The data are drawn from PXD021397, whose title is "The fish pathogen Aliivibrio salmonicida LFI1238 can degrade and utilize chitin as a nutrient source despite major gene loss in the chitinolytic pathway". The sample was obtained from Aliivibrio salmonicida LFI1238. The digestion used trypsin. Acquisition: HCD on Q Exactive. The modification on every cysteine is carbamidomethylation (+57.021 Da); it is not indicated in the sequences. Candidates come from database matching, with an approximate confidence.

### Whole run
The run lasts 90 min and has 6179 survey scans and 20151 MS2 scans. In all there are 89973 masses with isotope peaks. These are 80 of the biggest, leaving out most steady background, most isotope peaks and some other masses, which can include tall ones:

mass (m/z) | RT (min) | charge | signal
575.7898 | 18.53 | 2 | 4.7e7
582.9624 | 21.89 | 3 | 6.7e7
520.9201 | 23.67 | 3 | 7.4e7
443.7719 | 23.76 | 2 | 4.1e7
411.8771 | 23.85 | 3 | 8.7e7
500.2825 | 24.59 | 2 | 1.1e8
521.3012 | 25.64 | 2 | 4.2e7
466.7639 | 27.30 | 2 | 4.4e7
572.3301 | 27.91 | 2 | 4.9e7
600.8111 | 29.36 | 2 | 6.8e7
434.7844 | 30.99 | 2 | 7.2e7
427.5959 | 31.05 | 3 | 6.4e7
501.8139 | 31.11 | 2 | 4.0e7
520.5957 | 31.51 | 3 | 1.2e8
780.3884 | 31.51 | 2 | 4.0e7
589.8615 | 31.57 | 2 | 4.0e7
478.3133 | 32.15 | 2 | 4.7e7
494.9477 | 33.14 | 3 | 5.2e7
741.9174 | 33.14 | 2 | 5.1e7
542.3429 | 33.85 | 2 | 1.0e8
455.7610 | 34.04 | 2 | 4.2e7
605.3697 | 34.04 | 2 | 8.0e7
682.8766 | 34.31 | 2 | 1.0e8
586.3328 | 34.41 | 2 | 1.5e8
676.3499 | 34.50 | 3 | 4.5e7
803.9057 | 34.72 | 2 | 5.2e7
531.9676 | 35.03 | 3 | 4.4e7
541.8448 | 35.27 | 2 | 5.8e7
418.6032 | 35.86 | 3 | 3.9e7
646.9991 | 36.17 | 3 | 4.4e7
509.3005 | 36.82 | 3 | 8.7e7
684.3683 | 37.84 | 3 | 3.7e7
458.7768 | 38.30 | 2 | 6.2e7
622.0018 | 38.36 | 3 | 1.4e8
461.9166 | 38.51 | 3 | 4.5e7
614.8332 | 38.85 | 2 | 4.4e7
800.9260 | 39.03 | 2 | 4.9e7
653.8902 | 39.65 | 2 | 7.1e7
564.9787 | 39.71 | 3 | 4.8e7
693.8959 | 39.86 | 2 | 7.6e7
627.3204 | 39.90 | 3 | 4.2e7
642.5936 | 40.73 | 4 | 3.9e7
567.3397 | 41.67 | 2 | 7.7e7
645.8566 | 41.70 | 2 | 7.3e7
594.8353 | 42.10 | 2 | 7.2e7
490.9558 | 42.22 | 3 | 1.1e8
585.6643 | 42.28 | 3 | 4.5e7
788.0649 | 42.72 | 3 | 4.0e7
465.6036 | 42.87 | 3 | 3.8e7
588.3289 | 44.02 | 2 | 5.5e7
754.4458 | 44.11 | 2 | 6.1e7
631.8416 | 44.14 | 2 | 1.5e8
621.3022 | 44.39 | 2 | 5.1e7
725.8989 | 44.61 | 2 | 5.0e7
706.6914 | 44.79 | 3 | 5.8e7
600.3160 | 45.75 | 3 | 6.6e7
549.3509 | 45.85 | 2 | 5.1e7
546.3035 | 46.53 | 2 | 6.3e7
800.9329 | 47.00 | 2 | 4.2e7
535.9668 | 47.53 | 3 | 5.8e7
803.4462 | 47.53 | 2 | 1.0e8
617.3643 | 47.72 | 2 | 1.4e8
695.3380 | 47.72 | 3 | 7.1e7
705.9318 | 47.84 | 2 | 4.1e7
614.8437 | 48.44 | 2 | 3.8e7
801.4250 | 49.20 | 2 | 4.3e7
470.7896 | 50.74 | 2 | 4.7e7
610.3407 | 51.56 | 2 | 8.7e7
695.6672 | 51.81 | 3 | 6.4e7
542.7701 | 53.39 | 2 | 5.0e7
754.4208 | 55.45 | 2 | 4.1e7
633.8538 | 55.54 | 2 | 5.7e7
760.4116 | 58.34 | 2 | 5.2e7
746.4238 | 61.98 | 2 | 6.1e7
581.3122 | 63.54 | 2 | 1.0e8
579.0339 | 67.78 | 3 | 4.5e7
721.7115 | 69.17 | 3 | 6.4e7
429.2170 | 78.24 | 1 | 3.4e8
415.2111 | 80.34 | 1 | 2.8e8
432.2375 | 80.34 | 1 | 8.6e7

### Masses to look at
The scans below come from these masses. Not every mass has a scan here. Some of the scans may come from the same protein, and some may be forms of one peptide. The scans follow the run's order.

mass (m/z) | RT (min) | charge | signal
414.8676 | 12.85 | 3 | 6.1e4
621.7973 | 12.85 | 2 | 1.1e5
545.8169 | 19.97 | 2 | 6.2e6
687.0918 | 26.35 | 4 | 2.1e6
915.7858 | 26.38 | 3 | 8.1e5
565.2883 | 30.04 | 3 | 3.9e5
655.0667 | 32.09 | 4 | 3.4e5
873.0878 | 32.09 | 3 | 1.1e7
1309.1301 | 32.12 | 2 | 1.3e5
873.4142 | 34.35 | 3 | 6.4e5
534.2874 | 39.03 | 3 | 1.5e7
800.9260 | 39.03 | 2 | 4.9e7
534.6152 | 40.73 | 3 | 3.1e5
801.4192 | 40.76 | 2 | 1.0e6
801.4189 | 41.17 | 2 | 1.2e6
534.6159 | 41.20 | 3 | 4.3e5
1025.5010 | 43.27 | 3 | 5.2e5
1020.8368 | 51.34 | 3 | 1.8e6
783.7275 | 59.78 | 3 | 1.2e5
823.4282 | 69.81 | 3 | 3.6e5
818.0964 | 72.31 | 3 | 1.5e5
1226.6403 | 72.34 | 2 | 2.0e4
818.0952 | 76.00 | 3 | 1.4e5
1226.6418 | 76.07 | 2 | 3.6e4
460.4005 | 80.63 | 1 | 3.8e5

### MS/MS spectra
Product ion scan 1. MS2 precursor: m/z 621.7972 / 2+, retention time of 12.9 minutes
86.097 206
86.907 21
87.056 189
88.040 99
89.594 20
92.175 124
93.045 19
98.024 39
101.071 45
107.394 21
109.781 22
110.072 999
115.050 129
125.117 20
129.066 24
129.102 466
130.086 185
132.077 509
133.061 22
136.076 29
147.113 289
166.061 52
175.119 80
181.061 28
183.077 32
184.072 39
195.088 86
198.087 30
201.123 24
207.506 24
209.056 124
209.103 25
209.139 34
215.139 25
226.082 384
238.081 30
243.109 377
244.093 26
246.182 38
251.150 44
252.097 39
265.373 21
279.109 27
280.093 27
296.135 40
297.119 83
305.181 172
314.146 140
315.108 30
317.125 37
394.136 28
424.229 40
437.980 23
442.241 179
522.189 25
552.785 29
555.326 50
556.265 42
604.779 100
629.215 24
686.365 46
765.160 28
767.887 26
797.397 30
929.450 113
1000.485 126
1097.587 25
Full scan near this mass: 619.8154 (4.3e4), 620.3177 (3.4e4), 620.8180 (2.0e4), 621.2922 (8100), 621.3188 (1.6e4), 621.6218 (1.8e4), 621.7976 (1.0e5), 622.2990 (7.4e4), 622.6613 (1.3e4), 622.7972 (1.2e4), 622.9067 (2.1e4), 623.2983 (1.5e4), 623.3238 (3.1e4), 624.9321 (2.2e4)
Interpretation: NQADQMIHGTK
ID confidence: 0.99
From: Chaperone protein DnaK (dnaK, B6EKA1)
What each peak is:
ion	m/z
Imm-H	110.072
y1-H2O	129.102
b2-NH3	226.082
b2	243.109
y1	147.113
Imm-L/I	86.097
a1	87.056
y1-NH3	130.086
y4	442.241
y3	305.181
b3	314.146
y9	1000.485
y8	929.450
Imm-D	88.040
internal HG	195.088
b3-NH3	297.119
y5	555.326
y6	686.365
Imm-Q	101.071
internal IH	251.150
y10-NH3(2+)	556.265
b3-H2O	296.135
y4-H2O	424.229
y7-NH3	797.397
internal DQ	244.093

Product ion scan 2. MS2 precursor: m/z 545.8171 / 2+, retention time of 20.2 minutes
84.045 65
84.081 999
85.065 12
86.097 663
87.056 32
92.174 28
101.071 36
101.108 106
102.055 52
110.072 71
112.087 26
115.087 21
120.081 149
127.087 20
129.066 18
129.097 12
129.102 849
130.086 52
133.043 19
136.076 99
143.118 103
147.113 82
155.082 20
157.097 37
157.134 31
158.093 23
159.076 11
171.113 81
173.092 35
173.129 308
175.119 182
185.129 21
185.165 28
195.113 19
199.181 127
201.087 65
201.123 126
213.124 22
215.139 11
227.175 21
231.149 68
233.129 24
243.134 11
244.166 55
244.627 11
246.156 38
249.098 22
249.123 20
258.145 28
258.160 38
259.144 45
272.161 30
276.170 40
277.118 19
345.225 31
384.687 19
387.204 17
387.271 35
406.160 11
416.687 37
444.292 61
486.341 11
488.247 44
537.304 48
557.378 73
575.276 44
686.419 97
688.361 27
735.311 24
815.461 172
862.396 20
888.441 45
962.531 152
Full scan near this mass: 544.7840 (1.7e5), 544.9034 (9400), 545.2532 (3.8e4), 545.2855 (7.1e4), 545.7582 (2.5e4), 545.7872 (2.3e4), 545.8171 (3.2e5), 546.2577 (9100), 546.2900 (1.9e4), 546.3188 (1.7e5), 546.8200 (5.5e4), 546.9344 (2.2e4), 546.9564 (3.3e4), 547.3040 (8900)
Interpretation: KFEELVVAR
ID confidence: 0.99
From: Chaperone protein DnaK (dnaK, B6EKA1)
What each peak is:
ion	m/z
Imm-K-NH3	84.081
Imm-L/I	86.097
y1	175.119
y7	815.461
y8	962.531
Imm-F	120.081
a1	101.108
y6	686.419
y5	557.378
Imm-E-H2O	84.045
y4	444.292
Imm-E	102.055
p-NH3(2+)	537.304
b2-NH3	259.144
b2	276.170
y2	246.156
b2-H2O	258.160
y3	345.225
Imm-R-NH3	112.087
y1-NH3	158.093
b3-H2O	387.204
internal FEE	406.160

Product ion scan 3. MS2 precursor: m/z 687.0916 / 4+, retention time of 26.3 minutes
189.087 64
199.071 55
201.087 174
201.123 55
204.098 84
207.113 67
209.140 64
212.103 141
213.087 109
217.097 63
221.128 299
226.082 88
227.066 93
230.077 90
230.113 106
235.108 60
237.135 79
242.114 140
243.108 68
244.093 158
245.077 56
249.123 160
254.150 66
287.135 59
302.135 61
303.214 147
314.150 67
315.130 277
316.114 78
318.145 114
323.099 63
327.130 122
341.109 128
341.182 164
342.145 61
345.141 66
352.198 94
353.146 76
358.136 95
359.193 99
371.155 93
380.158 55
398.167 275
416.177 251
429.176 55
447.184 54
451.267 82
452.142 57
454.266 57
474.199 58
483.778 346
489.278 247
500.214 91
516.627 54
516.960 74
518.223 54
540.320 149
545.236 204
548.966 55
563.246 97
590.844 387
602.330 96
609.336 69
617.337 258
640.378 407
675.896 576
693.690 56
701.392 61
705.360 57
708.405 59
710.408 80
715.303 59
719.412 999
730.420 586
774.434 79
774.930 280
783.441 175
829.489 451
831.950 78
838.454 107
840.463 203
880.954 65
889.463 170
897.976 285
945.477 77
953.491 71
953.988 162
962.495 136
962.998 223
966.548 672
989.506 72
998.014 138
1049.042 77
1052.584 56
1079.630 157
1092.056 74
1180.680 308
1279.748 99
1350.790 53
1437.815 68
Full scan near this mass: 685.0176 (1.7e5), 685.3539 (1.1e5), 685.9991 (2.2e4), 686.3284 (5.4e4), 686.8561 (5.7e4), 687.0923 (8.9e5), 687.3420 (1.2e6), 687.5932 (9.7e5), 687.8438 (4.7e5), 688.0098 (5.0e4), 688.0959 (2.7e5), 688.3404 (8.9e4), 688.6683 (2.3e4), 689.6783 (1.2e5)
Interpretation: ADQTFSTAEDNQSAVTIHVLQGERK
ID confidence: 0.99
From: Chaperone protein DnaK (dnaK, B6EKA1)
What each peak is:
ion	m/z
y13(2+)	719.412
y8	966.548
y6	730.420
y12(2+)	675.896
y7	829.489
y11(2+)	640.378
y10(2+)	590.844
y8(2+)	483.778
y10	1180.680
internal TF-CO	221.128
y16(2+)	897.976
y14-NH3(2+)	774.930
b3	315.130
b4-H2O	398.167
y5	617.337
b4	416.177
y4	489.278
y17(2+) iso1	962.998
b5-H2O	545.236
y15(2+)	840.463
y14(2+)	783.441
internal AE	201.087
y16-NH3(2+)	889.463
y17-NH3(2+)	953.988
internal TF	249.123
internal DQ	244.093
y9	1079.630
y9(2+)	540.320
y2	303.214
internal QT-H2O	212.103
y18(2+)	998.014
y17(2+)	962.495
internal DQT-H2O	327.130
internal QT	230.113
internal SAVT	359.193
y11	1279.748
b5	563.246
internal DNQ	358.136
internal TIH	352.198
internal ED-H2O	227.066
internal DN	230.077
internal VTIH	451.267
y13-H2O(2+)	710.408
y14-H2O(2+)	774.434
internal HV	237.135
internal AED	316.114
y15-NH3(2+)	831.950
y20(2+)	1092.056
y18-NH3(2+)	989.506
y17-H2O(2+)	953.491
y13	1437.815
internal NQ	243.108
internal FS-CO	207.113
internal DQT	345.141
internal ST	189.087
internal HV-CO	209.140
internal FS-H2O	217.097
internal TAE	302.135
internal FS	235.108
a3	287.135
internal ED	245.077
internal VT	201.123
y12	1350.790

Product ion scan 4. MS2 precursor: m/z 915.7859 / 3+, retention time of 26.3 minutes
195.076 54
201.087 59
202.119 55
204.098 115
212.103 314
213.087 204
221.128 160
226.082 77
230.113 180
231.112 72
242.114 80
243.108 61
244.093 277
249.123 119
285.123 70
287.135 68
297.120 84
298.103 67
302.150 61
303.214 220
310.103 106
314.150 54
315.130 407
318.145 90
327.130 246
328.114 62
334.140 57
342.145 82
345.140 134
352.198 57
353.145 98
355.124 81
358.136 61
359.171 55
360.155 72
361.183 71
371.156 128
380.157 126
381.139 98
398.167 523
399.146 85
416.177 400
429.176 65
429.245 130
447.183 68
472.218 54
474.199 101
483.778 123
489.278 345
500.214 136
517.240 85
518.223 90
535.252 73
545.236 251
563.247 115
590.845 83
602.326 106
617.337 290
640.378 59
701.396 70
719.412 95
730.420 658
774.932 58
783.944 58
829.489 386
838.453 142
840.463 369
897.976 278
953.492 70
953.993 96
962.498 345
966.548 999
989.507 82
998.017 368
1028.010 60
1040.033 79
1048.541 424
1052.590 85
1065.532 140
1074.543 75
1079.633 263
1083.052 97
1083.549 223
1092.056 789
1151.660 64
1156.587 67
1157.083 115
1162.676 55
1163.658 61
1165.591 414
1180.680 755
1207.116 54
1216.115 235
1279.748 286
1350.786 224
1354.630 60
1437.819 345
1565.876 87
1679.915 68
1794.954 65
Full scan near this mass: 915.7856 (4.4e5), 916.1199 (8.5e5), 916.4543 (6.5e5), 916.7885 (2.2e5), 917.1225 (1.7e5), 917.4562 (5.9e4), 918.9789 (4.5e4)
The same neutral mass as scan 3, in a different charge state and at about the same time. The peaks in common include scan 3's y12, y13, y13(2+), y15(2+), y16(2+), y17(2+), y18(2+) and y20(2+).
Interpretation: ADQTFSTAEDNQSAVTIHVLQGERK
ID confidence: 0.99
From: Chaperone protein DnaK (dnaK, B6EKA1)
What each peak is:
ion	m/z
y8	966.548
y20(2+)	1092.056
y10	1180.680
y6	730.420
b4-H2O	398.167
y19(2+)	1048.541
y21(2+)	1165.591
b3	315.130
b4	416.177
y7	829.489
y15(2+)	840.463
y18(2+)	998.017
y13	1437.819
y4	489.278
y17(2+)	962.498
internal QT-H2O	212.103
y5	617.337
y11	1279.748
y16(2+)	897.976
internal DQ	244.093
y9	1079.633
b5-H2O	545.236
internal DQT-H2O	327.130
y22(2+)	1216.115
y12	1350.786
y20-NH3(2+)	1083.549
y2	303.214
internal QT	230.113
internal TF-CO	221.128
internal DQT	345.140
y8(2+)	483.778
internal TF	249.123
b5	563.247
y21-NH3(2+)	1157.083
y20-H2O(2+)	1083.052
y17-NH3(2+)	953.993
y13(2+)	719.412
y14	1565.876
b3-H2O	297.120
y10(2+)	590.845
y18-NH3(2+)	989.507
y19-NH3(2+)	1040.033
a5	535.252
internal TF-H2O	231.112
y17-H2O(2+)	953.492
y15	1679.915
a3	287.135
b3-NH3	298.103
y21-H2O(2+)	1156.587
y16	1794.954
internal DNQ	358.136
internal NQ	243.108
y10-NH3	1163.658
y11(2+)	640.378
internal AE	201.087
y14-NH3(2+)	774.932
internal TIH	352.198
y10-H2O	1162.676
internal QT-CO	202.119
y22-H2O(2+)	1207.116

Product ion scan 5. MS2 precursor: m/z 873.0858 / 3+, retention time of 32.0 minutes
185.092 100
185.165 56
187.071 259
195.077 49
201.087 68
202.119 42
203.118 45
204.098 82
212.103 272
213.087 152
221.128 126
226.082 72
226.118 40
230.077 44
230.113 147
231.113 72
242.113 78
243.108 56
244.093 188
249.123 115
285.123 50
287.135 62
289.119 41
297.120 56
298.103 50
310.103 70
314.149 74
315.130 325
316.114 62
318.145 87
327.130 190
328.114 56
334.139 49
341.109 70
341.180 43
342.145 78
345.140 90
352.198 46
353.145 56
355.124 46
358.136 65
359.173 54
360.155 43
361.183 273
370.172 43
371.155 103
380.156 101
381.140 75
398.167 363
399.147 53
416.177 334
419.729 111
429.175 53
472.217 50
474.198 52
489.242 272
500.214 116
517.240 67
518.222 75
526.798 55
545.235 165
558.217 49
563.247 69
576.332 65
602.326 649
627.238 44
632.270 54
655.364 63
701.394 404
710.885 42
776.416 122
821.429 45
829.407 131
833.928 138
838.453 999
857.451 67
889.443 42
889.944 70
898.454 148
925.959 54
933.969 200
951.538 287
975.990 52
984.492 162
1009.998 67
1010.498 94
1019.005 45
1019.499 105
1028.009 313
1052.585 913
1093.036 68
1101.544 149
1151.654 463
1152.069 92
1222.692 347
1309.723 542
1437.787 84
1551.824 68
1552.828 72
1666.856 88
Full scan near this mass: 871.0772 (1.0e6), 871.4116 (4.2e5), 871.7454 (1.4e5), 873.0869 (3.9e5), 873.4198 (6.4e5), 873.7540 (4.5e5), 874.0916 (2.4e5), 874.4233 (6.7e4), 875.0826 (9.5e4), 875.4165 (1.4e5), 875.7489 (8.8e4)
Relative to scan 4, this peptide measures about 128.10 Da lighter. Recurring here: scan 4's b3, b4 and b5. Shifted by that mass: that scan's y4 to 361.183 (y3 here), y5 to 489.242 (y4 here), y6 to 602.326 (y5 here), y7 to 701.394 (y6 here), y8 to 838.453 (y7 here).
Interpretation: ADQTFSTAEDNQSAVTIHVLQGER
ID confidence: 0.99
From: Chaperone protein DnaK (dnaK, B6EKA1)
What each peak is:
ion	m/z
y7	838.453
y9	1052.585
y5	602.326
y12	1309.723
y10	1151.654
y6	701.394
b4-H2O	398.167
y11	1222.692
b4	416.177
b3	315.130
y19(2+)	1028.009
y8	951.538
y3	361.183
internal QT-H2O	212.103
y4	489.242
b2	187.071
y17(2+)	933.969
internal DQT-H2O	327.130
internal DQ	244.093
b5-H2O	545.235
y18(2+)	984.492
y20(2+)	1101.544
y16(2+)	898.454
internal QT	230.113
y15(2+)	833.928
internal TF-CO	221.128
y14(2+)	776.416
internal TF	249.123
y7(2+)	419.729
y19-NH3(2+)	1019.499
y21(2+)	1152.069
internal DQT	345.140
y15	1666.856
y13	1437.787
y14 iso1	1552.828
internal TF-H2O	231.113
y16-NH3(2+)	889.944
b5	563.247
y14	1551.824
internal AE	201.087
y20-NH3(2+)	1093.036
internal DNQ	358.136
y10(2+)	576.332
y12(2+)	655.364
internal AED	316.114
a3	287.135
b3-H2O	297.120
internal NQ	243.108
y9(2+)	526.798
b6-H2O	632.270
b4-NH3	399.147
y4-NH3	472.217
b3-NH3	298.103
internal TIH	352.198
y19-H2O(2+)	1019.005
y7-NH3	821.429
internal DN	230.077
y13-NH3(2+)	710.885
y16-H2O(2+)	889.443
internal QT-CO	202.119

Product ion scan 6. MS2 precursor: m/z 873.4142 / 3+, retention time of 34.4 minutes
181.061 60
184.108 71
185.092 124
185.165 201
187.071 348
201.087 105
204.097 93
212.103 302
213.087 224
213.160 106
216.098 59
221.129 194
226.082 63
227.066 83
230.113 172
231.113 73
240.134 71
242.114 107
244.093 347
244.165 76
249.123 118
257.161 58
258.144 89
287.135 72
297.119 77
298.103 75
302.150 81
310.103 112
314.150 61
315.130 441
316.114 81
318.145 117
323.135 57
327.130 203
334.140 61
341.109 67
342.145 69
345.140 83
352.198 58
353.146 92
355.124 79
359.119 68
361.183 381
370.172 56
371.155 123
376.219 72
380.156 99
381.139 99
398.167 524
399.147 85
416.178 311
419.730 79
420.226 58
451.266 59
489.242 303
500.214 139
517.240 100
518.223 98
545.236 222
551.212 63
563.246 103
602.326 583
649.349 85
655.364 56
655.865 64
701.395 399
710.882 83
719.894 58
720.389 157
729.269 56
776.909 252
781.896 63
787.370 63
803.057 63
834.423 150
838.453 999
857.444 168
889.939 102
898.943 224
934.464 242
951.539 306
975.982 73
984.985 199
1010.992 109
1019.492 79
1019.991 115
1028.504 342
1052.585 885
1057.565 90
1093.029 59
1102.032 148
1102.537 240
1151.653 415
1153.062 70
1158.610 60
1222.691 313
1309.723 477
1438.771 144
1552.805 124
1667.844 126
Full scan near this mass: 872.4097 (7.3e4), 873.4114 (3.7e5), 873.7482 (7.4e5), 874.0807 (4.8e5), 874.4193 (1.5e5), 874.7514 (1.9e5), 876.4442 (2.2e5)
Relative to scan 5, this peptide measures about 0.99 Da heavier. Shared peaks include scan 5's y7, y7(2+), y8, y9, y10, y11, y12 and y12(2+). Moved by the same mass, divided by the ion's charge: scan 5's y13 to 1438.771, y14 to 1552.805, y14(2+) to 776.909, y15 to 1667.844, y15(2+) to 834.423.
Interpretation: ADQTFSTAEDNQ(deam)SAVTIHVLQGER
ID confidence: 0.85
Runners-up: ADQTFSTAEDN(deam)QSAVTIHVLQGER, probability 0.15
These differ only in where the modification sits.
From: Chaperone protein DnaK (dnaK, B6EKA1)
What each peak is (best match):
ion	m/z
y7	838.453
y9	1052.585
y5	602.326
b4-H2O	398.167
y12	1309.723
b3	315.130
y10	1151.653
y6	701.395
y3	361.183
b2	187.071
internal DQ	244.093
y19(2+)	1028.504
y11	1222.691
b4	416.178
y8	951.539
y4	489.242
internal QT-H2O	212.103
y14(2+)	776.909
y17(2+)	934.464
y20(2+) iso1	1102.537
y16(2+)	898.943
b5-H2O	545.236
internal DQT-H2O	327.130
internal VL-CO	185.165
y18(2+)	984.985
internal TF-CO	221.129
internal QT	230.113
y15(2+)	834.423
y20(2+)	1102.032
y13	1438.771
y15	1667.844
y14	1552.805
internal TF	249.123
y19-NH3(2+)	1019.991
internal VL	213.160
internal AE	201.087
b5	563.246
y16-H2O(2+)	889.939
internal SAV	258.144
b4-NH3	399.147
y13-H2O(2+)	710.882
internal DQT	345.140
internal AED	316.114
y7(2+)	419.730
y19-H2O(2+)	1019.492
b3-H2O	297.119
b3-NH3	298.103
internal TF-H2O	231.113
y18-H2O(2+)	975.982
a3	287.135
internal SAV-H2O	240.134
internal EDN	359.119
internal EDN-H2O	341.109
y12(2+) iso1	655.865
y20-H2O(2+)	1093.029
internal DQ-CO	216.098
internal VTIH	451.266
internal TIH	352.198
y12(2+)	655.364

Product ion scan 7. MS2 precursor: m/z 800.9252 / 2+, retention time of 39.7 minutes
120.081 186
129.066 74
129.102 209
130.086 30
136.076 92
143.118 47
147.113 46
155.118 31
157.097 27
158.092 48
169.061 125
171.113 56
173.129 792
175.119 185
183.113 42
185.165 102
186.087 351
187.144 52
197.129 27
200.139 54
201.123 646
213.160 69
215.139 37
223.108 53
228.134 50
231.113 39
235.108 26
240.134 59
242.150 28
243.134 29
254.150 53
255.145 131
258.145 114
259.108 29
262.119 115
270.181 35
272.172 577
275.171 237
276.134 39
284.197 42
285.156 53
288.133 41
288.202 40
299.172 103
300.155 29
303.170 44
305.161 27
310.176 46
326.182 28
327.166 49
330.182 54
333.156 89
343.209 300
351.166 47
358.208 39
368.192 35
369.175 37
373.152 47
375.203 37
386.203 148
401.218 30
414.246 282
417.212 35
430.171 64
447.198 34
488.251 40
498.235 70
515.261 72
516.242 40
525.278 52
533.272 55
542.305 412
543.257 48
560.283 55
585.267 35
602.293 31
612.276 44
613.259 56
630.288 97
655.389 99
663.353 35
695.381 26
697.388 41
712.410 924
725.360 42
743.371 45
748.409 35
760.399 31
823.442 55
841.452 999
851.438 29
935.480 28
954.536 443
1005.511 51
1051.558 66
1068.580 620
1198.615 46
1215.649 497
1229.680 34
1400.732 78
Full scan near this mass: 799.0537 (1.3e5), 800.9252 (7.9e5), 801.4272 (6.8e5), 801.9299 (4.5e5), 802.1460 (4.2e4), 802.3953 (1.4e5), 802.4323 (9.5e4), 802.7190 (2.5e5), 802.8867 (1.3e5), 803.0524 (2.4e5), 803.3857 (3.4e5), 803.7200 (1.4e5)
Interpretation: SLGQFNLEGIQAAPR
ID confidence: 0.99
From: Chaperone protein DnaK (dnaK, B6EKA1)
What each peak is:
ion	m/z
y8	841.452
y7	712.410
a2	173.129
b2	201.123
y10	1068.580
y2	272.172
y11	1215.649
y9	954.536
y5	542.305
internal GQ	186.087
y3	343.209
y4	414.246
Imm-F	120.081
y1	175.119
b4	386.203
y2-NH3	255.145
internal FN	262.119
b3	258.145
internal LGQ	299.172
y6	655.389
b6-NH3	630.288
internal GQF	333.156
y13	1400.732
b5-H2O	515.261
y10-NH3	1051.558
b3-H2O	240.134
internal LG	171.113
y8-H2O	823.442
b5	533.272
internal NL-CO	200.139
y5-NH3	525.278
internal NL	228.134
y1-NH3	158.092
internal LG-CO	143.118
y11-NH3	1198.615
b7-NH3	743.371
b2-H2O	183.113
b5-NH3	516.242
internal QF	276.134
a4	358.208
internal FNL	375.203
b4-NH3	369.175
internal LE-CO	215.139
y12-H2O(2+)	663.353
b4-H2O	368.192
y14-H2O(2+)	748.409
internal GQFN	447.198
b7	760.399
internal LEG	300.155
internal LE	243.134
internal IQ	242.150
y3-NH3	326.182
y7-NH3	695.381

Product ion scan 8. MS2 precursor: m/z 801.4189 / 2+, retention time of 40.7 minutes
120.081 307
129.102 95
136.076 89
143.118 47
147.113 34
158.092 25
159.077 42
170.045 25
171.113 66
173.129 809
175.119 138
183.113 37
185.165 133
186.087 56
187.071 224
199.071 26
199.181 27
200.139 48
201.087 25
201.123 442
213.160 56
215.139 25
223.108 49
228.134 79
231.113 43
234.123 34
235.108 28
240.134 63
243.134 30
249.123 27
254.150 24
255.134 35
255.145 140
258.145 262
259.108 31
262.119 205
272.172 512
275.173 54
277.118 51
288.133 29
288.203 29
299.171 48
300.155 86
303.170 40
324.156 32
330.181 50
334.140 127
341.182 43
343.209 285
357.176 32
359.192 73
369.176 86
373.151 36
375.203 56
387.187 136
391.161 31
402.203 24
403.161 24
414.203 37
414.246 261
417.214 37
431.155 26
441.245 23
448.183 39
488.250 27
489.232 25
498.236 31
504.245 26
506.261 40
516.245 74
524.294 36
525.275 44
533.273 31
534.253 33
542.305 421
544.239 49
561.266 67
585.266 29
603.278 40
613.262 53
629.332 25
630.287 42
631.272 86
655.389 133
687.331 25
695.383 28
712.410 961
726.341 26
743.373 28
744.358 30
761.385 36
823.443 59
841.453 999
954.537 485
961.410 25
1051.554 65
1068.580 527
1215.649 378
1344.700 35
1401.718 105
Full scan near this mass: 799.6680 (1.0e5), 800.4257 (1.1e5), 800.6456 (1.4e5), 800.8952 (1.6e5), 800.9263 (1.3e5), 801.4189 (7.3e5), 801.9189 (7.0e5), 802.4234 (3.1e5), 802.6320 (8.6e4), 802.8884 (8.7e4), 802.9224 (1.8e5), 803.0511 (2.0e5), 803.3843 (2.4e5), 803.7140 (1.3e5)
Relative to scan 7, the neutral mass is about 0.99 Da heavier. Recurring here: that scan's y4, y5, y6, y7, y8, y9, y10 and y11. Moved by the same mass: scan 7's b4 to 387.187, b5 to 534.253, b7 to 761.385, y13 to 1401.718.
Interpretation: SLGQ(deam)FNLEGIQAAPR
ID confidence: 0.99
From: Chaperone protein DnaK (dnaK, B6EKA1)
What each peak is:
ion	m/z
y8	841.453
y7	712.410
a2	173.129
y10	1068.580
y2	272.172
y9	954.537
b2	201.123
y5	542.305
y11	1215.649
Imm-F	120.081
y3	343.209
b3	258.145
y4	414.246
internal GQ(deam)	187.071
internal FN	262.119
y2-NH3	255.145
y1	175.119
b4	387.187
y6	655.389
internal GQ(deam)F	334.140
y13	1401.718
internal LGQ(deam)	300.155
b4-H2O	369.176
b6-NH3	631.272
internal NL	228.134
b5-H2O	516.245
a4	359.192
internal LG	171.113
y10-NH3	1051.554
b3-H2O	240.134
y8-H2O	823.443
internal FNL	375.203
internal Q(deam)F	277.118
internal NL-CO	200.139
internal GIQ	299.171
internal LG-CO	143.118
y5-NH3	525.275
b6-H2O	630.287
internal GQ(deam)-CO	159.077
a5	506.261
internal GQ(deam)FN	448.183
b2-H2O	183.113
b7	761.385
y12	1344.700
internal FN-CO	234.123
b5	534.253
internal NLE	357.176
internal Q(deam)FN	391.161
internal LE	243.134
b7-NH3	744.358
b7-H2O	743.373
y7-NH3	695.383
internal Q(deam)F-CO	249.123
internal Q(deam)FNL	504.245
y1-NH3	158.092
internal LE-CO	215.139

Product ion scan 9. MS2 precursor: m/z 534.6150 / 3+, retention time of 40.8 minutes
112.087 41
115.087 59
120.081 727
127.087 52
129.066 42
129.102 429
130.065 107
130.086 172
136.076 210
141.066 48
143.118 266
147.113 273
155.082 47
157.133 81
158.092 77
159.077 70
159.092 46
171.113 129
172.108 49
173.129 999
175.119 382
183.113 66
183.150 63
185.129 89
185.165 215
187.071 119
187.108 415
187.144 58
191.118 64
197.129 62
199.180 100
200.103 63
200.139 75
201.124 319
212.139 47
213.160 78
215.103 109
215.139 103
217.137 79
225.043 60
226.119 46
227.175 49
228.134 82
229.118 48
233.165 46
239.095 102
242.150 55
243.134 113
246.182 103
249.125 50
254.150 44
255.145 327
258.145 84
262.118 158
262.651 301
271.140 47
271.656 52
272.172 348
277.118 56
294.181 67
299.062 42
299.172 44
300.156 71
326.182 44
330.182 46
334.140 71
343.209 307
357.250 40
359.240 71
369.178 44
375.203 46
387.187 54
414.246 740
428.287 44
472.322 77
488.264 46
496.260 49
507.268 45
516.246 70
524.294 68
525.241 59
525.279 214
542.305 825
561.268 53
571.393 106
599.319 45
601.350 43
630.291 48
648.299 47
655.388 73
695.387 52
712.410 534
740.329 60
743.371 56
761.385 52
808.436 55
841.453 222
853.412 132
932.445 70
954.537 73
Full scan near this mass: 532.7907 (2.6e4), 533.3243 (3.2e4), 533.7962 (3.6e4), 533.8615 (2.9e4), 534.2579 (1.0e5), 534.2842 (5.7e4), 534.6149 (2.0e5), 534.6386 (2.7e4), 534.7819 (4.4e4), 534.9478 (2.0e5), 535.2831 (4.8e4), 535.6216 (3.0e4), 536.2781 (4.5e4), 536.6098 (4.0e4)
Same neutral mass as scan 8, at another charge and at about the same time. Recurring here: scan 8's y2, y3, y4, y5, y6, y7, y8 and y9.
Interpretation: SLGQ(deam)FNLEGIQAAPR
ID confidence: 0.85
Runners-up: SLGQFN(deam)LEGIQAAPR, probability 0.10
These differ only in where the modification sits.
From: Chaperone protein DnaK (dnaK, B6EKA1)
What each peak is (best match):
ion	m/z
a2	173.129
y5	542.305
y4	414.246
Imm-F	120.081
y7	712.410
y1	175.119
y2	272.172
y2-NH3	255.145
b2	201.124
y3	343.209
internal LG-CO	143.118
y8	841.453
y5-NH3	525.279
internal FN	262.118
internal LG	171.113
internal GQ(deam)	187.071
internal LE	243.134
internal LE-CO	215.139
b3	258.145
internal NL	228.134
y1-NH3	158.092
internal NL-CO	200.139
y9	954.537
y6	655.388
internal GQ(deam)F	334.140
internal LGQ(deam)	300.156
b5-H2O	516.246
internal GQ(deam)-CO	159.077
b2-H2O	183.113
internal QA	200.103
internal Q(deam)F	277.118
b7-H2O	743.371
internal IQ	242.150
b4	387.187
y5(2+)	271.656
y7-NH3	695.387
b7	761.385
internal Q(deam)F-CO	249.125
y3(2+)	172.108
b6-H2O	630.291
internal QAA	271.140
b6	648.299
internal FNL	375.203
y11-H2O(2+)	599.319
b4-H2O	369.178
y3-NH3	326.182
internal GIQ	299.172
Imm-R-NH3	112.087

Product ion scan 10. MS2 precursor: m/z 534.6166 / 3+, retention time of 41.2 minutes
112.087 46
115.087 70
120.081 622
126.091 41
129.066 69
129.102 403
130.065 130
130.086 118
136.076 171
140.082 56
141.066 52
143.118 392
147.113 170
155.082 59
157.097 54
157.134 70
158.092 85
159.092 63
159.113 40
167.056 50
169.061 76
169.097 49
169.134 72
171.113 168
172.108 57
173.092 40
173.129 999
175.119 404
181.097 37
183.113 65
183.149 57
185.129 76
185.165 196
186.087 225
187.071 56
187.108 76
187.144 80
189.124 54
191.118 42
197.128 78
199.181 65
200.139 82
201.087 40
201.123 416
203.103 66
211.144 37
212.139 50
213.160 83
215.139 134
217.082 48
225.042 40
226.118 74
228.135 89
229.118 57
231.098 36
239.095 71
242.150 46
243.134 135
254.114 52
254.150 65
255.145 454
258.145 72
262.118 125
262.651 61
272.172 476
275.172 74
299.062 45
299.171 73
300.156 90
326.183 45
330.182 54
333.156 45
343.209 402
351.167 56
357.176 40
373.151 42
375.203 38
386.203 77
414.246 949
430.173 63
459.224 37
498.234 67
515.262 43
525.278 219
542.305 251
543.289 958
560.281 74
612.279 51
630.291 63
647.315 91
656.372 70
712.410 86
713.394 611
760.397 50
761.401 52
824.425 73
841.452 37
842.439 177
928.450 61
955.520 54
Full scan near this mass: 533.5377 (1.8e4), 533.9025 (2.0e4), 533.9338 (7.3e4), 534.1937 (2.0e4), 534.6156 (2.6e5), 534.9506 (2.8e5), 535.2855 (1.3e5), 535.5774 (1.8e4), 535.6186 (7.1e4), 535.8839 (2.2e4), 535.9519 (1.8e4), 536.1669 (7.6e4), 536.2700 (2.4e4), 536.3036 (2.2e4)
The same neutral mass as scan 8, at another charge and at about the same time. A modification may sit on another residue here, which would move the fragments between the two sites. Shared peaks include scan 8's b2, b3, y1, y2, y3 and y4.
Interpretation: SLGQFNLEGIQ(deam)AAPR
ID confidence: 0.98
From: Chaperone protein DnaK (dnaK, B6EKA1)
What each peak is:
ion	m/z
a2	173.129
y5	543.289
y4	414.246
Imm-F	120.081
y7	713.394
y2	272.172
y2-NH3	255.145
b2	201.123
y1	175.119
y3	343.209
internal LG-CO	143.118
internal GQ	186.087
y8	842.439
internal LG	171.113
internal LE	243.134
internal LE-CO	215.139
internal FN	262.118
b6	647.315
internal LEG	300.156
internal NL	228.135
y1-NH3	158.092
internal NL-CO	200.139
b4	386.203
internal EG-H2O	169.061
internal LGQ	299.171
y8-H2O	824.425
b3	258.145
y6	656.372
b2-H2O	183.113
b6-NH3	630.291
b9-H2O	928.450
y3(2+)	172.108
internal EG	187.071
y9	955.520
b7	760.397
internal AP	169.097
Imm-R-NH3	112.087
y3-NH3	326.183
internal GQF	333.156
b5-H2O	515.262
internal NLE	357.176
internal Q(deam)A-CO	173.092
internal Q(deam)A	201.087
internal FNL	375.203

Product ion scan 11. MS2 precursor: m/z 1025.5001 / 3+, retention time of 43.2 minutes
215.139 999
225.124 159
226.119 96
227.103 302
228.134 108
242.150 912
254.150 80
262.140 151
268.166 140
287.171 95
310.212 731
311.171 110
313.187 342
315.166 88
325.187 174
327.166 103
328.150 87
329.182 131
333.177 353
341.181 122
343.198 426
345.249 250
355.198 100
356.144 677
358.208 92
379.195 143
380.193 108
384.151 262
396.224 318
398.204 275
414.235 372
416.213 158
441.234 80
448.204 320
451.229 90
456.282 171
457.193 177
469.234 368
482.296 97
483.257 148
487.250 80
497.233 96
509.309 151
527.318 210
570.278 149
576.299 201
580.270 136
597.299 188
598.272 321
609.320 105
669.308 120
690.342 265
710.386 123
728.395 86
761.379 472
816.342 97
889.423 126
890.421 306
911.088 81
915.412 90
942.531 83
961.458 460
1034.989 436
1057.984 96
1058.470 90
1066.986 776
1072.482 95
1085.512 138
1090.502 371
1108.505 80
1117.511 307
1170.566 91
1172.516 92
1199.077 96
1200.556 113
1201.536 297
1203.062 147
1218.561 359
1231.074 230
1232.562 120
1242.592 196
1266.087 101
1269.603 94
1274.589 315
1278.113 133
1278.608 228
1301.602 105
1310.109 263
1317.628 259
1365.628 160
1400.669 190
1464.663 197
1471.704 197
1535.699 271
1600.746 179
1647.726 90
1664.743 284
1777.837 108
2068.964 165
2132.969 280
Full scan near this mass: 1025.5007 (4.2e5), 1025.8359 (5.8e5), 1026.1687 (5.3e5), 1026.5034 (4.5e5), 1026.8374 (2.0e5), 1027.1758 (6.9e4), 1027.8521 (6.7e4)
Interpretation: ITIQASGGLTPEEIEAM(ox)VQEAEANKDADK
ID confidence: 0.99
From: Chaperone protein DnaK (dnaK, B6EKA1)
What each peak is:
ion	m/z
b2	215.139
internal IQ	242.150
y19(2+)	1066.986
b3-H2O	310.212
internal PEE	356.144
y7	761.379
y9	961.458
y19-CH4SO(2+)	1034.989
internal TIQ	343.198
internal TIQA	414.235
y10	1090.502
y11	1218.561
y3	333.177
internal IQA	313.187
internal PEEIE	598.272
y4	448.204
y24(2+)	1274.589
y20(2+)	1117.511
y8	890.421
internal PE	227.103
y11-NH3	1201.536
y15	1664.743
y19	2132.969
y14	1535.699
y6	690.342
y25(2+)	1310.109
y12	1317.628
y23(2+)	1231.074
y25-CH4SO(2+) iso1	1278.608
b5	527.318
y5	576.299
y14-CH4SO	1471.704
y13	1464.663
y24-CH4SO(2+)	1242.592
y13-CH4SO	1400.669
y15-CH4SO	1600.746
internal TPEE	457.193
internal TIQ-H2O	325.187
b4	456.282
y19-CH4SO	2068.964
y26-NH3(2+)	1365.628
y2	262.140
b5-H2O	509.309
y20-CH4SO(2+)	1085.512
y25-CH4SO(2+)	1278.113
internal GGLT	329.182
y16(2+)	889.423
b8-H2O	710.386
internal PEEIEA	669.308
y11-H2O	1200.556
y16	1777.837
internal VQ	228.134
y25-NH3(2+)	1301.602
y24-NH3(2+)	1266.087
y23-CH4SO(2+)	1199.077
y19-H2O(2+)	1057.984
y10-H2O	1072.482
y19-NH3(2+)	1058.470
y15-NH3	1647.726
y3-H2O	315.166
internal TPE	328.150
b8	728.395
b10	942.531
internal LTPE	441.234
y20-H2O(2+)	1108.505

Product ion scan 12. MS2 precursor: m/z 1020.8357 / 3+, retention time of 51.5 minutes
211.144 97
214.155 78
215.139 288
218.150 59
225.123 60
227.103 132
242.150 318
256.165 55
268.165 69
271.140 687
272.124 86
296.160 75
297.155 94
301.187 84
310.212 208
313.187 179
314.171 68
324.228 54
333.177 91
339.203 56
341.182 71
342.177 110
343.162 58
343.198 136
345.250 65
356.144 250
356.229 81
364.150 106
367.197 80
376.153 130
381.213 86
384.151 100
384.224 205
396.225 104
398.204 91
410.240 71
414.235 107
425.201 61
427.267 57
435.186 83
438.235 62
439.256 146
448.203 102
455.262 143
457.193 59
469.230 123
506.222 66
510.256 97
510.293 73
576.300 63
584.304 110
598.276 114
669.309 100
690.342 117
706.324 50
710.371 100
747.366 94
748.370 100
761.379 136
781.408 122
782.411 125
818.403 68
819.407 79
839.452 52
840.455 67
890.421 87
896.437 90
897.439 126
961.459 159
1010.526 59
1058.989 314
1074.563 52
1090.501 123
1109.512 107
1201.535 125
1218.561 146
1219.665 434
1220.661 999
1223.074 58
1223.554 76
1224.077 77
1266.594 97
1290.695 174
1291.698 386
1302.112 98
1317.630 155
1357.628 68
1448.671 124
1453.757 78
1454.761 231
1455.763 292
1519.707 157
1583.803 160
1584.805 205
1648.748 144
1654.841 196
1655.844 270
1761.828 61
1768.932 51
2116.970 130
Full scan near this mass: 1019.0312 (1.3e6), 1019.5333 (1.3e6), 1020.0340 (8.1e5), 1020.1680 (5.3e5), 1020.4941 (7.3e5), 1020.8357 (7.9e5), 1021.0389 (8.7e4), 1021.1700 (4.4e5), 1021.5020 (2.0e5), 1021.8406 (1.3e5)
Interpretation: ITIQASGGLTPEEIEAMVQEAEANKDADK isolated at M+2
ID confidence: 0.98
From: Chaperone protein DnaK (dnaK, B6EKA1)
What each peak is:
ion	m/z
y19(2+)	1058.989
b2	215.139
internal PEE	356.144
b3-H2O	310.212
internal IQA	313.187
y9	961.459
y14	1519.707
y12	1317.630
b4-NH3	439.256
y11	1218.561
y15	1648.748
y7	761.379
internal TIQ	343.198
y19	2116.970
y11-NH3	1201.535
y13	1448.671
y10	1090.501
internal PEEI	469.230
y6	690.342
internal PEEIE	598.276
y20(2+)	1109.512
internal TIQA	414.235
y4	448.203
internal PEEIEA	669.309
y25(2+)	1302.112
y24(2+)	1266.594
y3	333.177
y8	890.421
internal AEA	272.124
internal IEA-H2O	296.160
b5-NH3	510.293
internal IEA	314.171
y26-NH3(2+)	1357.628
y5	576.300
y16	1761.828
internal TPEE	457.193
y23(2+)	1223.074

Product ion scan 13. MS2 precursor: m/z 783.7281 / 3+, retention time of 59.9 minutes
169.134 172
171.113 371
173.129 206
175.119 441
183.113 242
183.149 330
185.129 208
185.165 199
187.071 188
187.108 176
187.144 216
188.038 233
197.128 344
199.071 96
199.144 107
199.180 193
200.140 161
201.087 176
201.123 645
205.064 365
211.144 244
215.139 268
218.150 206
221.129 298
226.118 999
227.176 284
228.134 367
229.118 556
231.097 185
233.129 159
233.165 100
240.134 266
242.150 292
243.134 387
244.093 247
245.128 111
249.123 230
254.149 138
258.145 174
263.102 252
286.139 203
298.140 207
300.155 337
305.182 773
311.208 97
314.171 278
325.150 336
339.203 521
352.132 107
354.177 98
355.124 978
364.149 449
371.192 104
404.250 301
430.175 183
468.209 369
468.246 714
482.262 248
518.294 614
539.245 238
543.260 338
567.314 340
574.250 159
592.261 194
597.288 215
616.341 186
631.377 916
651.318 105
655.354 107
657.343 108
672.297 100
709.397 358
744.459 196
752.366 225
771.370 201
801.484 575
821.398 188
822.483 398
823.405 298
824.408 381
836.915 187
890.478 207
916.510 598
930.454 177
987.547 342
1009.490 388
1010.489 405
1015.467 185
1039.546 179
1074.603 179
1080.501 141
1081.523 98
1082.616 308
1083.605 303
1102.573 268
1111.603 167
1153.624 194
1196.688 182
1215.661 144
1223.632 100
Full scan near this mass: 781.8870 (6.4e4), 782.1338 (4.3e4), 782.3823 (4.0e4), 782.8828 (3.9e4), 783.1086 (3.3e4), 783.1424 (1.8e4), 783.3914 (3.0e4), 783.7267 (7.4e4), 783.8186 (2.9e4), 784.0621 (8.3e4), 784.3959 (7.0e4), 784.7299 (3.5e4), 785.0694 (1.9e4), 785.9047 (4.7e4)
Interpretation: GM(ox)PQIEVTFDLDADGILNVSAK
ID confidence: 0.99
From: Chaperone protein DnaK (dnaK, B6EKA1)
What each peak is:
ion	m/z
y6	631.377
y3	305.182
internal PQIE	468.246
y2-NH3	201.123
y5	518.294
y9	916.510
y8	801.484
internal PQI	339.203
internal TFD	364.149
b2	205.064
y10	987.547
internal PQIEV	567.314
b5	543.260
internal LDA	300.155
y4	404.250
y11	1102.573
internal VSA-H2O	240.134
internal ADG	244.093
y2	218.150
internal DGI	286.139
b7	771.370
y7	744.459
b4	430.175
internal VSA	258.145
y2-H2O	200.140
y12	1215.661
internal QIE	371.192
b6	672.297

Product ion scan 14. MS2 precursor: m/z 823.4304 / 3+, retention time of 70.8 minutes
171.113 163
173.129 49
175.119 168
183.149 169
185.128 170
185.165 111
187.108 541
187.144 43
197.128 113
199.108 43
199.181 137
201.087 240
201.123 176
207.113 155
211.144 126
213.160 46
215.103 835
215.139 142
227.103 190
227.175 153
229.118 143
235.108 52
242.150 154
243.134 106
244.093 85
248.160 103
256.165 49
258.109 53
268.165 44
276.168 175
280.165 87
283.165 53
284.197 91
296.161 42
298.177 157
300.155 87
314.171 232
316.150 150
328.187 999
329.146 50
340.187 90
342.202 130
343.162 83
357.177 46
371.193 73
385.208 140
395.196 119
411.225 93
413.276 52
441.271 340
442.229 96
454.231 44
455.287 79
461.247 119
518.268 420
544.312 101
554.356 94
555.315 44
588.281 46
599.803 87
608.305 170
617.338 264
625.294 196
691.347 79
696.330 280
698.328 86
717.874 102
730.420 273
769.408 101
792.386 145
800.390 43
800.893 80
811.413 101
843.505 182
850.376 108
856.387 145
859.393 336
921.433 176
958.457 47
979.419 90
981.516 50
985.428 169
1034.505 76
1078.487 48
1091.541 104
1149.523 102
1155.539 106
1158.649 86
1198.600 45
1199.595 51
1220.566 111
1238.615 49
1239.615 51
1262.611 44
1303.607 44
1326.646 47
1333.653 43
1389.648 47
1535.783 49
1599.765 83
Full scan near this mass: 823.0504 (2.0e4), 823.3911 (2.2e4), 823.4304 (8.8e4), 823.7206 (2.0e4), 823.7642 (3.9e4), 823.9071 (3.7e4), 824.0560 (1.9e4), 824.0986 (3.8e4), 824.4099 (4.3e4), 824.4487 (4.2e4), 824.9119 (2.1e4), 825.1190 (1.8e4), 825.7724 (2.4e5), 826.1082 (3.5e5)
Interpretation: DVLLLDVTPLSFGIETM(ox)GGVM(ox)TK
ID confidence: 0.99
From: Chaperone protein DnaK (dnaK, B6EKA1)
What each peak is:
ion	m/z
b3	328.187
b2	215.103
a2	187.108
b4	441.271
y9-CH4SO	921.433
y6	608.305
y9	985.428
internal VTP	298.177
internal DVT	316.150
y8	856.387
y8-CH4SO	792.386
internal LLD	342.202
y3	395.196
y11	1155.539
y11-CH4SO	1091.541
y2	248.160
y6-CH4SO	544.312
b5	554.356
internal VTP-H2O	280.165
internal GIE	300.155
y15	1599.765
y15(2+) iso1	800.893
internal LLLD	455.287
y7-CH4SO	691.347
a4	413.276
y12-CH4SO iso1	1239.615
y12-CH4SO	1238.615
y15-CH4SO	1535.783
y13	1389.648
y15(2+)	800.390

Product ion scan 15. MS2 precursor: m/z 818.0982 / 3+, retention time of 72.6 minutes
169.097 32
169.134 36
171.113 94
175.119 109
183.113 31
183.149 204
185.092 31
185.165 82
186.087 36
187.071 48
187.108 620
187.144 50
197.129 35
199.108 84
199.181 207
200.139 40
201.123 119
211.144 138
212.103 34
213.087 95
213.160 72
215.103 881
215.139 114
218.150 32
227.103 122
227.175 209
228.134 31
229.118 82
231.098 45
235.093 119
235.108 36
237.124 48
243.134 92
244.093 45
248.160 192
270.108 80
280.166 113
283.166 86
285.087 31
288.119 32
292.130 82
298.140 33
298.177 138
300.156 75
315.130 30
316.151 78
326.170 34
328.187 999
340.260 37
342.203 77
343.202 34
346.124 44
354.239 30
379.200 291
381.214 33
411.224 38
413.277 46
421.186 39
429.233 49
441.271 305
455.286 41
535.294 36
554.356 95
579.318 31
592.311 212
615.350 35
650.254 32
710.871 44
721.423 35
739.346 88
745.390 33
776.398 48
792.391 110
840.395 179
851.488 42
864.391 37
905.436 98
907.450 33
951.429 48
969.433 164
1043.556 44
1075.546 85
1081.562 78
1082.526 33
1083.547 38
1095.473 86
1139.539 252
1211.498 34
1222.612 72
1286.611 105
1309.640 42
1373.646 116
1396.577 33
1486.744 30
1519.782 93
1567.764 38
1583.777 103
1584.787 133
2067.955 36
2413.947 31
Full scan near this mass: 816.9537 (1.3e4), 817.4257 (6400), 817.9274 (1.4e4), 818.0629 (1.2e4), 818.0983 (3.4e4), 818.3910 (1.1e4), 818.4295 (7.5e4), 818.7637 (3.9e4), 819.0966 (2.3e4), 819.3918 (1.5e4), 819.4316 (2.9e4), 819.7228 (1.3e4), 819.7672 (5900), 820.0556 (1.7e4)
Against scan 14, the neutral mass is about 16.00 Da lighter. Shared peaks include scan 14's b2, b3, b4, b5 and y2. Moved by the same mass: that scan's y3 to 379.200, y6 to 592.311, y8 to 840.395, y9 to 969.433, y11 to 1139.539.
Interpretation: DVLLLDVTPLSFGIETM(ox)GGVMTK
ID confidence: 0.99
From: Chaperone protein DnaK (dnaK, B6EKA1)
What each peak is:
ion	m/z
b3	328.187
b2	215.103
a2	187.108
b4	441.271
y3	379.200
y11	1139.539
y6	592.311
internal LL	227.175
internal LL-CO	199.181
internal PL-CO	183.149
y2	248.160
y8	840.395
y9	969.433
internal VTP	298.177
internal PL	211.144
y15 iso1	1584.787
internal VT	201.123
y13	1373.646
internal IE-CO	215.139
internal VTP-H2O	280.166
y15(2+)	792.391
y12	1286.611
y15	1583.777
y9-CH4SO	905.436
internal ET-H2O	213.087
b5	554.356
internal GI	171.113
y15-CH4SO	1519.782
internal IE	243.134
y7	739.346
y11-CH4SO	1075.546
internal TP	199.108
internal SFG	292.130
internal LD	229.118
internal VL-CO	185.165
internal DVT	316.151
internal LLD	342.203
internal GIE	300.156
y12-CH4SO	1222.612
internal VL	213.160
internal LDVT	429.233
y9-H2O	951.429
y8-CH4SO	776.398
a4	413.277
internal ET	231.098
y13-CH4SO	1309.640
b8-H2O	851.488
internal LLLD	455.286
internal LLL	340.260
y5	535.294
internal SF	235.108
internal PLSFGI	615.350
internal DVT-H2O	298.140
y10	1082.526
internal VT-H2O	183.113
y14	1486.744

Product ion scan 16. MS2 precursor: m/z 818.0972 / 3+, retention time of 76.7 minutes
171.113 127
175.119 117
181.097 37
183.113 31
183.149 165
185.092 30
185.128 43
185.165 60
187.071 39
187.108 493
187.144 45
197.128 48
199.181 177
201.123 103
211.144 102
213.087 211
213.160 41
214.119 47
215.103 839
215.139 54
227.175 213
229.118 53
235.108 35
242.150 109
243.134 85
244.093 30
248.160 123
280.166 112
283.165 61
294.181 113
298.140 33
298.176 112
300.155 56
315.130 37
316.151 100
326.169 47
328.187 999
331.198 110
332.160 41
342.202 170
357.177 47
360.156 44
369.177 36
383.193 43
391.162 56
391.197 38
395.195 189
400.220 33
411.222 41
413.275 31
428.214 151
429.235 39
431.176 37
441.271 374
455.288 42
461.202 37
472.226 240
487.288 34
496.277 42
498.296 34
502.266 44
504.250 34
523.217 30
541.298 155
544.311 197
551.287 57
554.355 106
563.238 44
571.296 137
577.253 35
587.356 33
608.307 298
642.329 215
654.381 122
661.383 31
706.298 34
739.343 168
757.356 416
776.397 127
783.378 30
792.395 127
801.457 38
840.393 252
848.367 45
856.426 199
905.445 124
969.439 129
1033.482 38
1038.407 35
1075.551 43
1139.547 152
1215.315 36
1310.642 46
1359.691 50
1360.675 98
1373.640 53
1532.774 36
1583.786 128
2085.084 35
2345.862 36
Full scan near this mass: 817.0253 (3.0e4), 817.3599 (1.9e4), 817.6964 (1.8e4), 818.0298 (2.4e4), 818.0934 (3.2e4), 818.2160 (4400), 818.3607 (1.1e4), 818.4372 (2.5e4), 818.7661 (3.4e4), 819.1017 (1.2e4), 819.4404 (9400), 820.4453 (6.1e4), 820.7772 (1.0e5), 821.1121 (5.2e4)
Same precursor as scan 15, but 4 min later. A modification may sit on another residue here, which would move the fragments between the two sites. Shared peaks include scan 15's y2, y7, y8, y9, y11, y13, y15 and y15(2+).
Interpretation: DVLLLDVTPLSFGIETMGGVM(ox)TK
ID confidence: 0.99
From: Chaperone protein DnaK (dnaK, B6EKA1)
What each peak is:
ion	m/z
b3	328.187
b2	215.103
a2	187.108
b4	441.271
y6	608.307
y8	840.393
internal LL	227.175
y6-CH4SO	544.311
y3	395.195
internal LL-CO	199.181
internal LLD	342.202
y7	739.343
internal PL-CO	183.149
y11	1139.547
y9	969.439
y15	1583.786
internal GI	171.113
y8-CH4SO	776.397
y15(2+)	792.395
y9-CH4SO	905.445
y2	248.160
internal VTP	298.176
internal VTP-H2O	280.166
y3-CH4SO	331.198
b5	554.355
internal VT	201.123
internal PL	211.144
internal DVT	316.151
internal IE	243.134
internal VL-CO	185.165
y5	551.287
internal GIE	300.155
internal IE-CO	215.139
internal LD	229.118
y13	1373.640
internal GGV	214.119
internal PLSFG	502.266
y11-CH4SO	1075.551
internal LLLD	455.288
internal VL	213.160
internal LDVT	429.235
internal SF	235.108
y5-CH4SO	487.288
internal DVT-H2O	298.140
a4	413.275
internal VT-H2O	183.113

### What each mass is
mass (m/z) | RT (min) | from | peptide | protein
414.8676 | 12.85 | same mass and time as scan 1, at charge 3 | NQADQMIHGTK | dnaK
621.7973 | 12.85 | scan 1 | NQADQMIHGTK | dnaK
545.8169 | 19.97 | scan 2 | KFEELVVAR | dnaK
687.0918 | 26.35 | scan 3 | ADQTFSTAEDNQSAVTIHVLQGERK | dnaK
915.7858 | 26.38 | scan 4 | ADQTFSTAEDNQSAVTIHVLQGERK | dnaK
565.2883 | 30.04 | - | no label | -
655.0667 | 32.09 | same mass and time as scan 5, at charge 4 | ADQTFSTAEDNQSAVTIHVLQGER | dnaK
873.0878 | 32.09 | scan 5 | ADQTFSTAEDNQSAVTIHVLQGER | dnaK
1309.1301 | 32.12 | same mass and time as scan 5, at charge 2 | ADQTFSTAEDNQSAVTIHVLQGER | dnaK
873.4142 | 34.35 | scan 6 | ADQTFSTAEDNQ(deam)SAVTIHVLQGER (site uncertain) | dnaK
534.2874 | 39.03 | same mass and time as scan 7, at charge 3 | SLGQFNLEGIQAAPR | dnaK
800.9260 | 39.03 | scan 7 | SLGQFNLEGIQAAPR | dnaK
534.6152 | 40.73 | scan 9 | SLGQ(deam)FNLEGIQAAPR (site uncertain) | dnaK
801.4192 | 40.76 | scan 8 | SLGQ(deam)FNLEGIQAAPR | dnaK
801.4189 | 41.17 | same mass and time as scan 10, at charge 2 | SLGQFNLEGIQ(deam)AAPR | dnaK
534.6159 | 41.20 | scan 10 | SLGQFNLEGIQ(deam)AAPR | dnaK
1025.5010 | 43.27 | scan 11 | ITIQASGGLTPEEIEAM(ox)VQEAEANKDADK | dnaK
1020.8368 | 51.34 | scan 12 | ITIQASGGLTPEEIEAMVQEAEANKDADK isolated at M+2 | dnaK
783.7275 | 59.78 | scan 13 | GM(ox)PQIEVTFDLDADGILNVSAK | dnaK
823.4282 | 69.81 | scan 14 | DVLLLDVTPLSFGIETM(ox)GGVM(ox)TK | dnaK
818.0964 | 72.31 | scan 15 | DVLLLDVTPLSFGIETM(ox)GGVMTK | dnaK
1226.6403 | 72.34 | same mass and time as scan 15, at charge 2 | DVLLLDVTPLSFGIETM(ox)GGVMTK | dnaK
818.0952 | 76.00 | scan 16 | DVLLLDVTPLSFGIETMGGVM(ox)TK | dnaK
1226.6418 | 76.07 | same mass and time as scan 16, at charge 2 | DVLLLDVTPLSFGIETMGGVM(ox)TK | dnaK
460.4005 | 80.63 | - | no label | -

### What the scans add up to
- Scans 1, 2, 3, 4, 5, 6, 7, 8, 9, 10, 11, 12, 13, 14, 15 and 16: 8 peptides of Chaperone protein DnaK (dnaK, B6EKA1). These scans cover residues 387-409, 421-445, 452-488 and 498-546 of its 633 residues.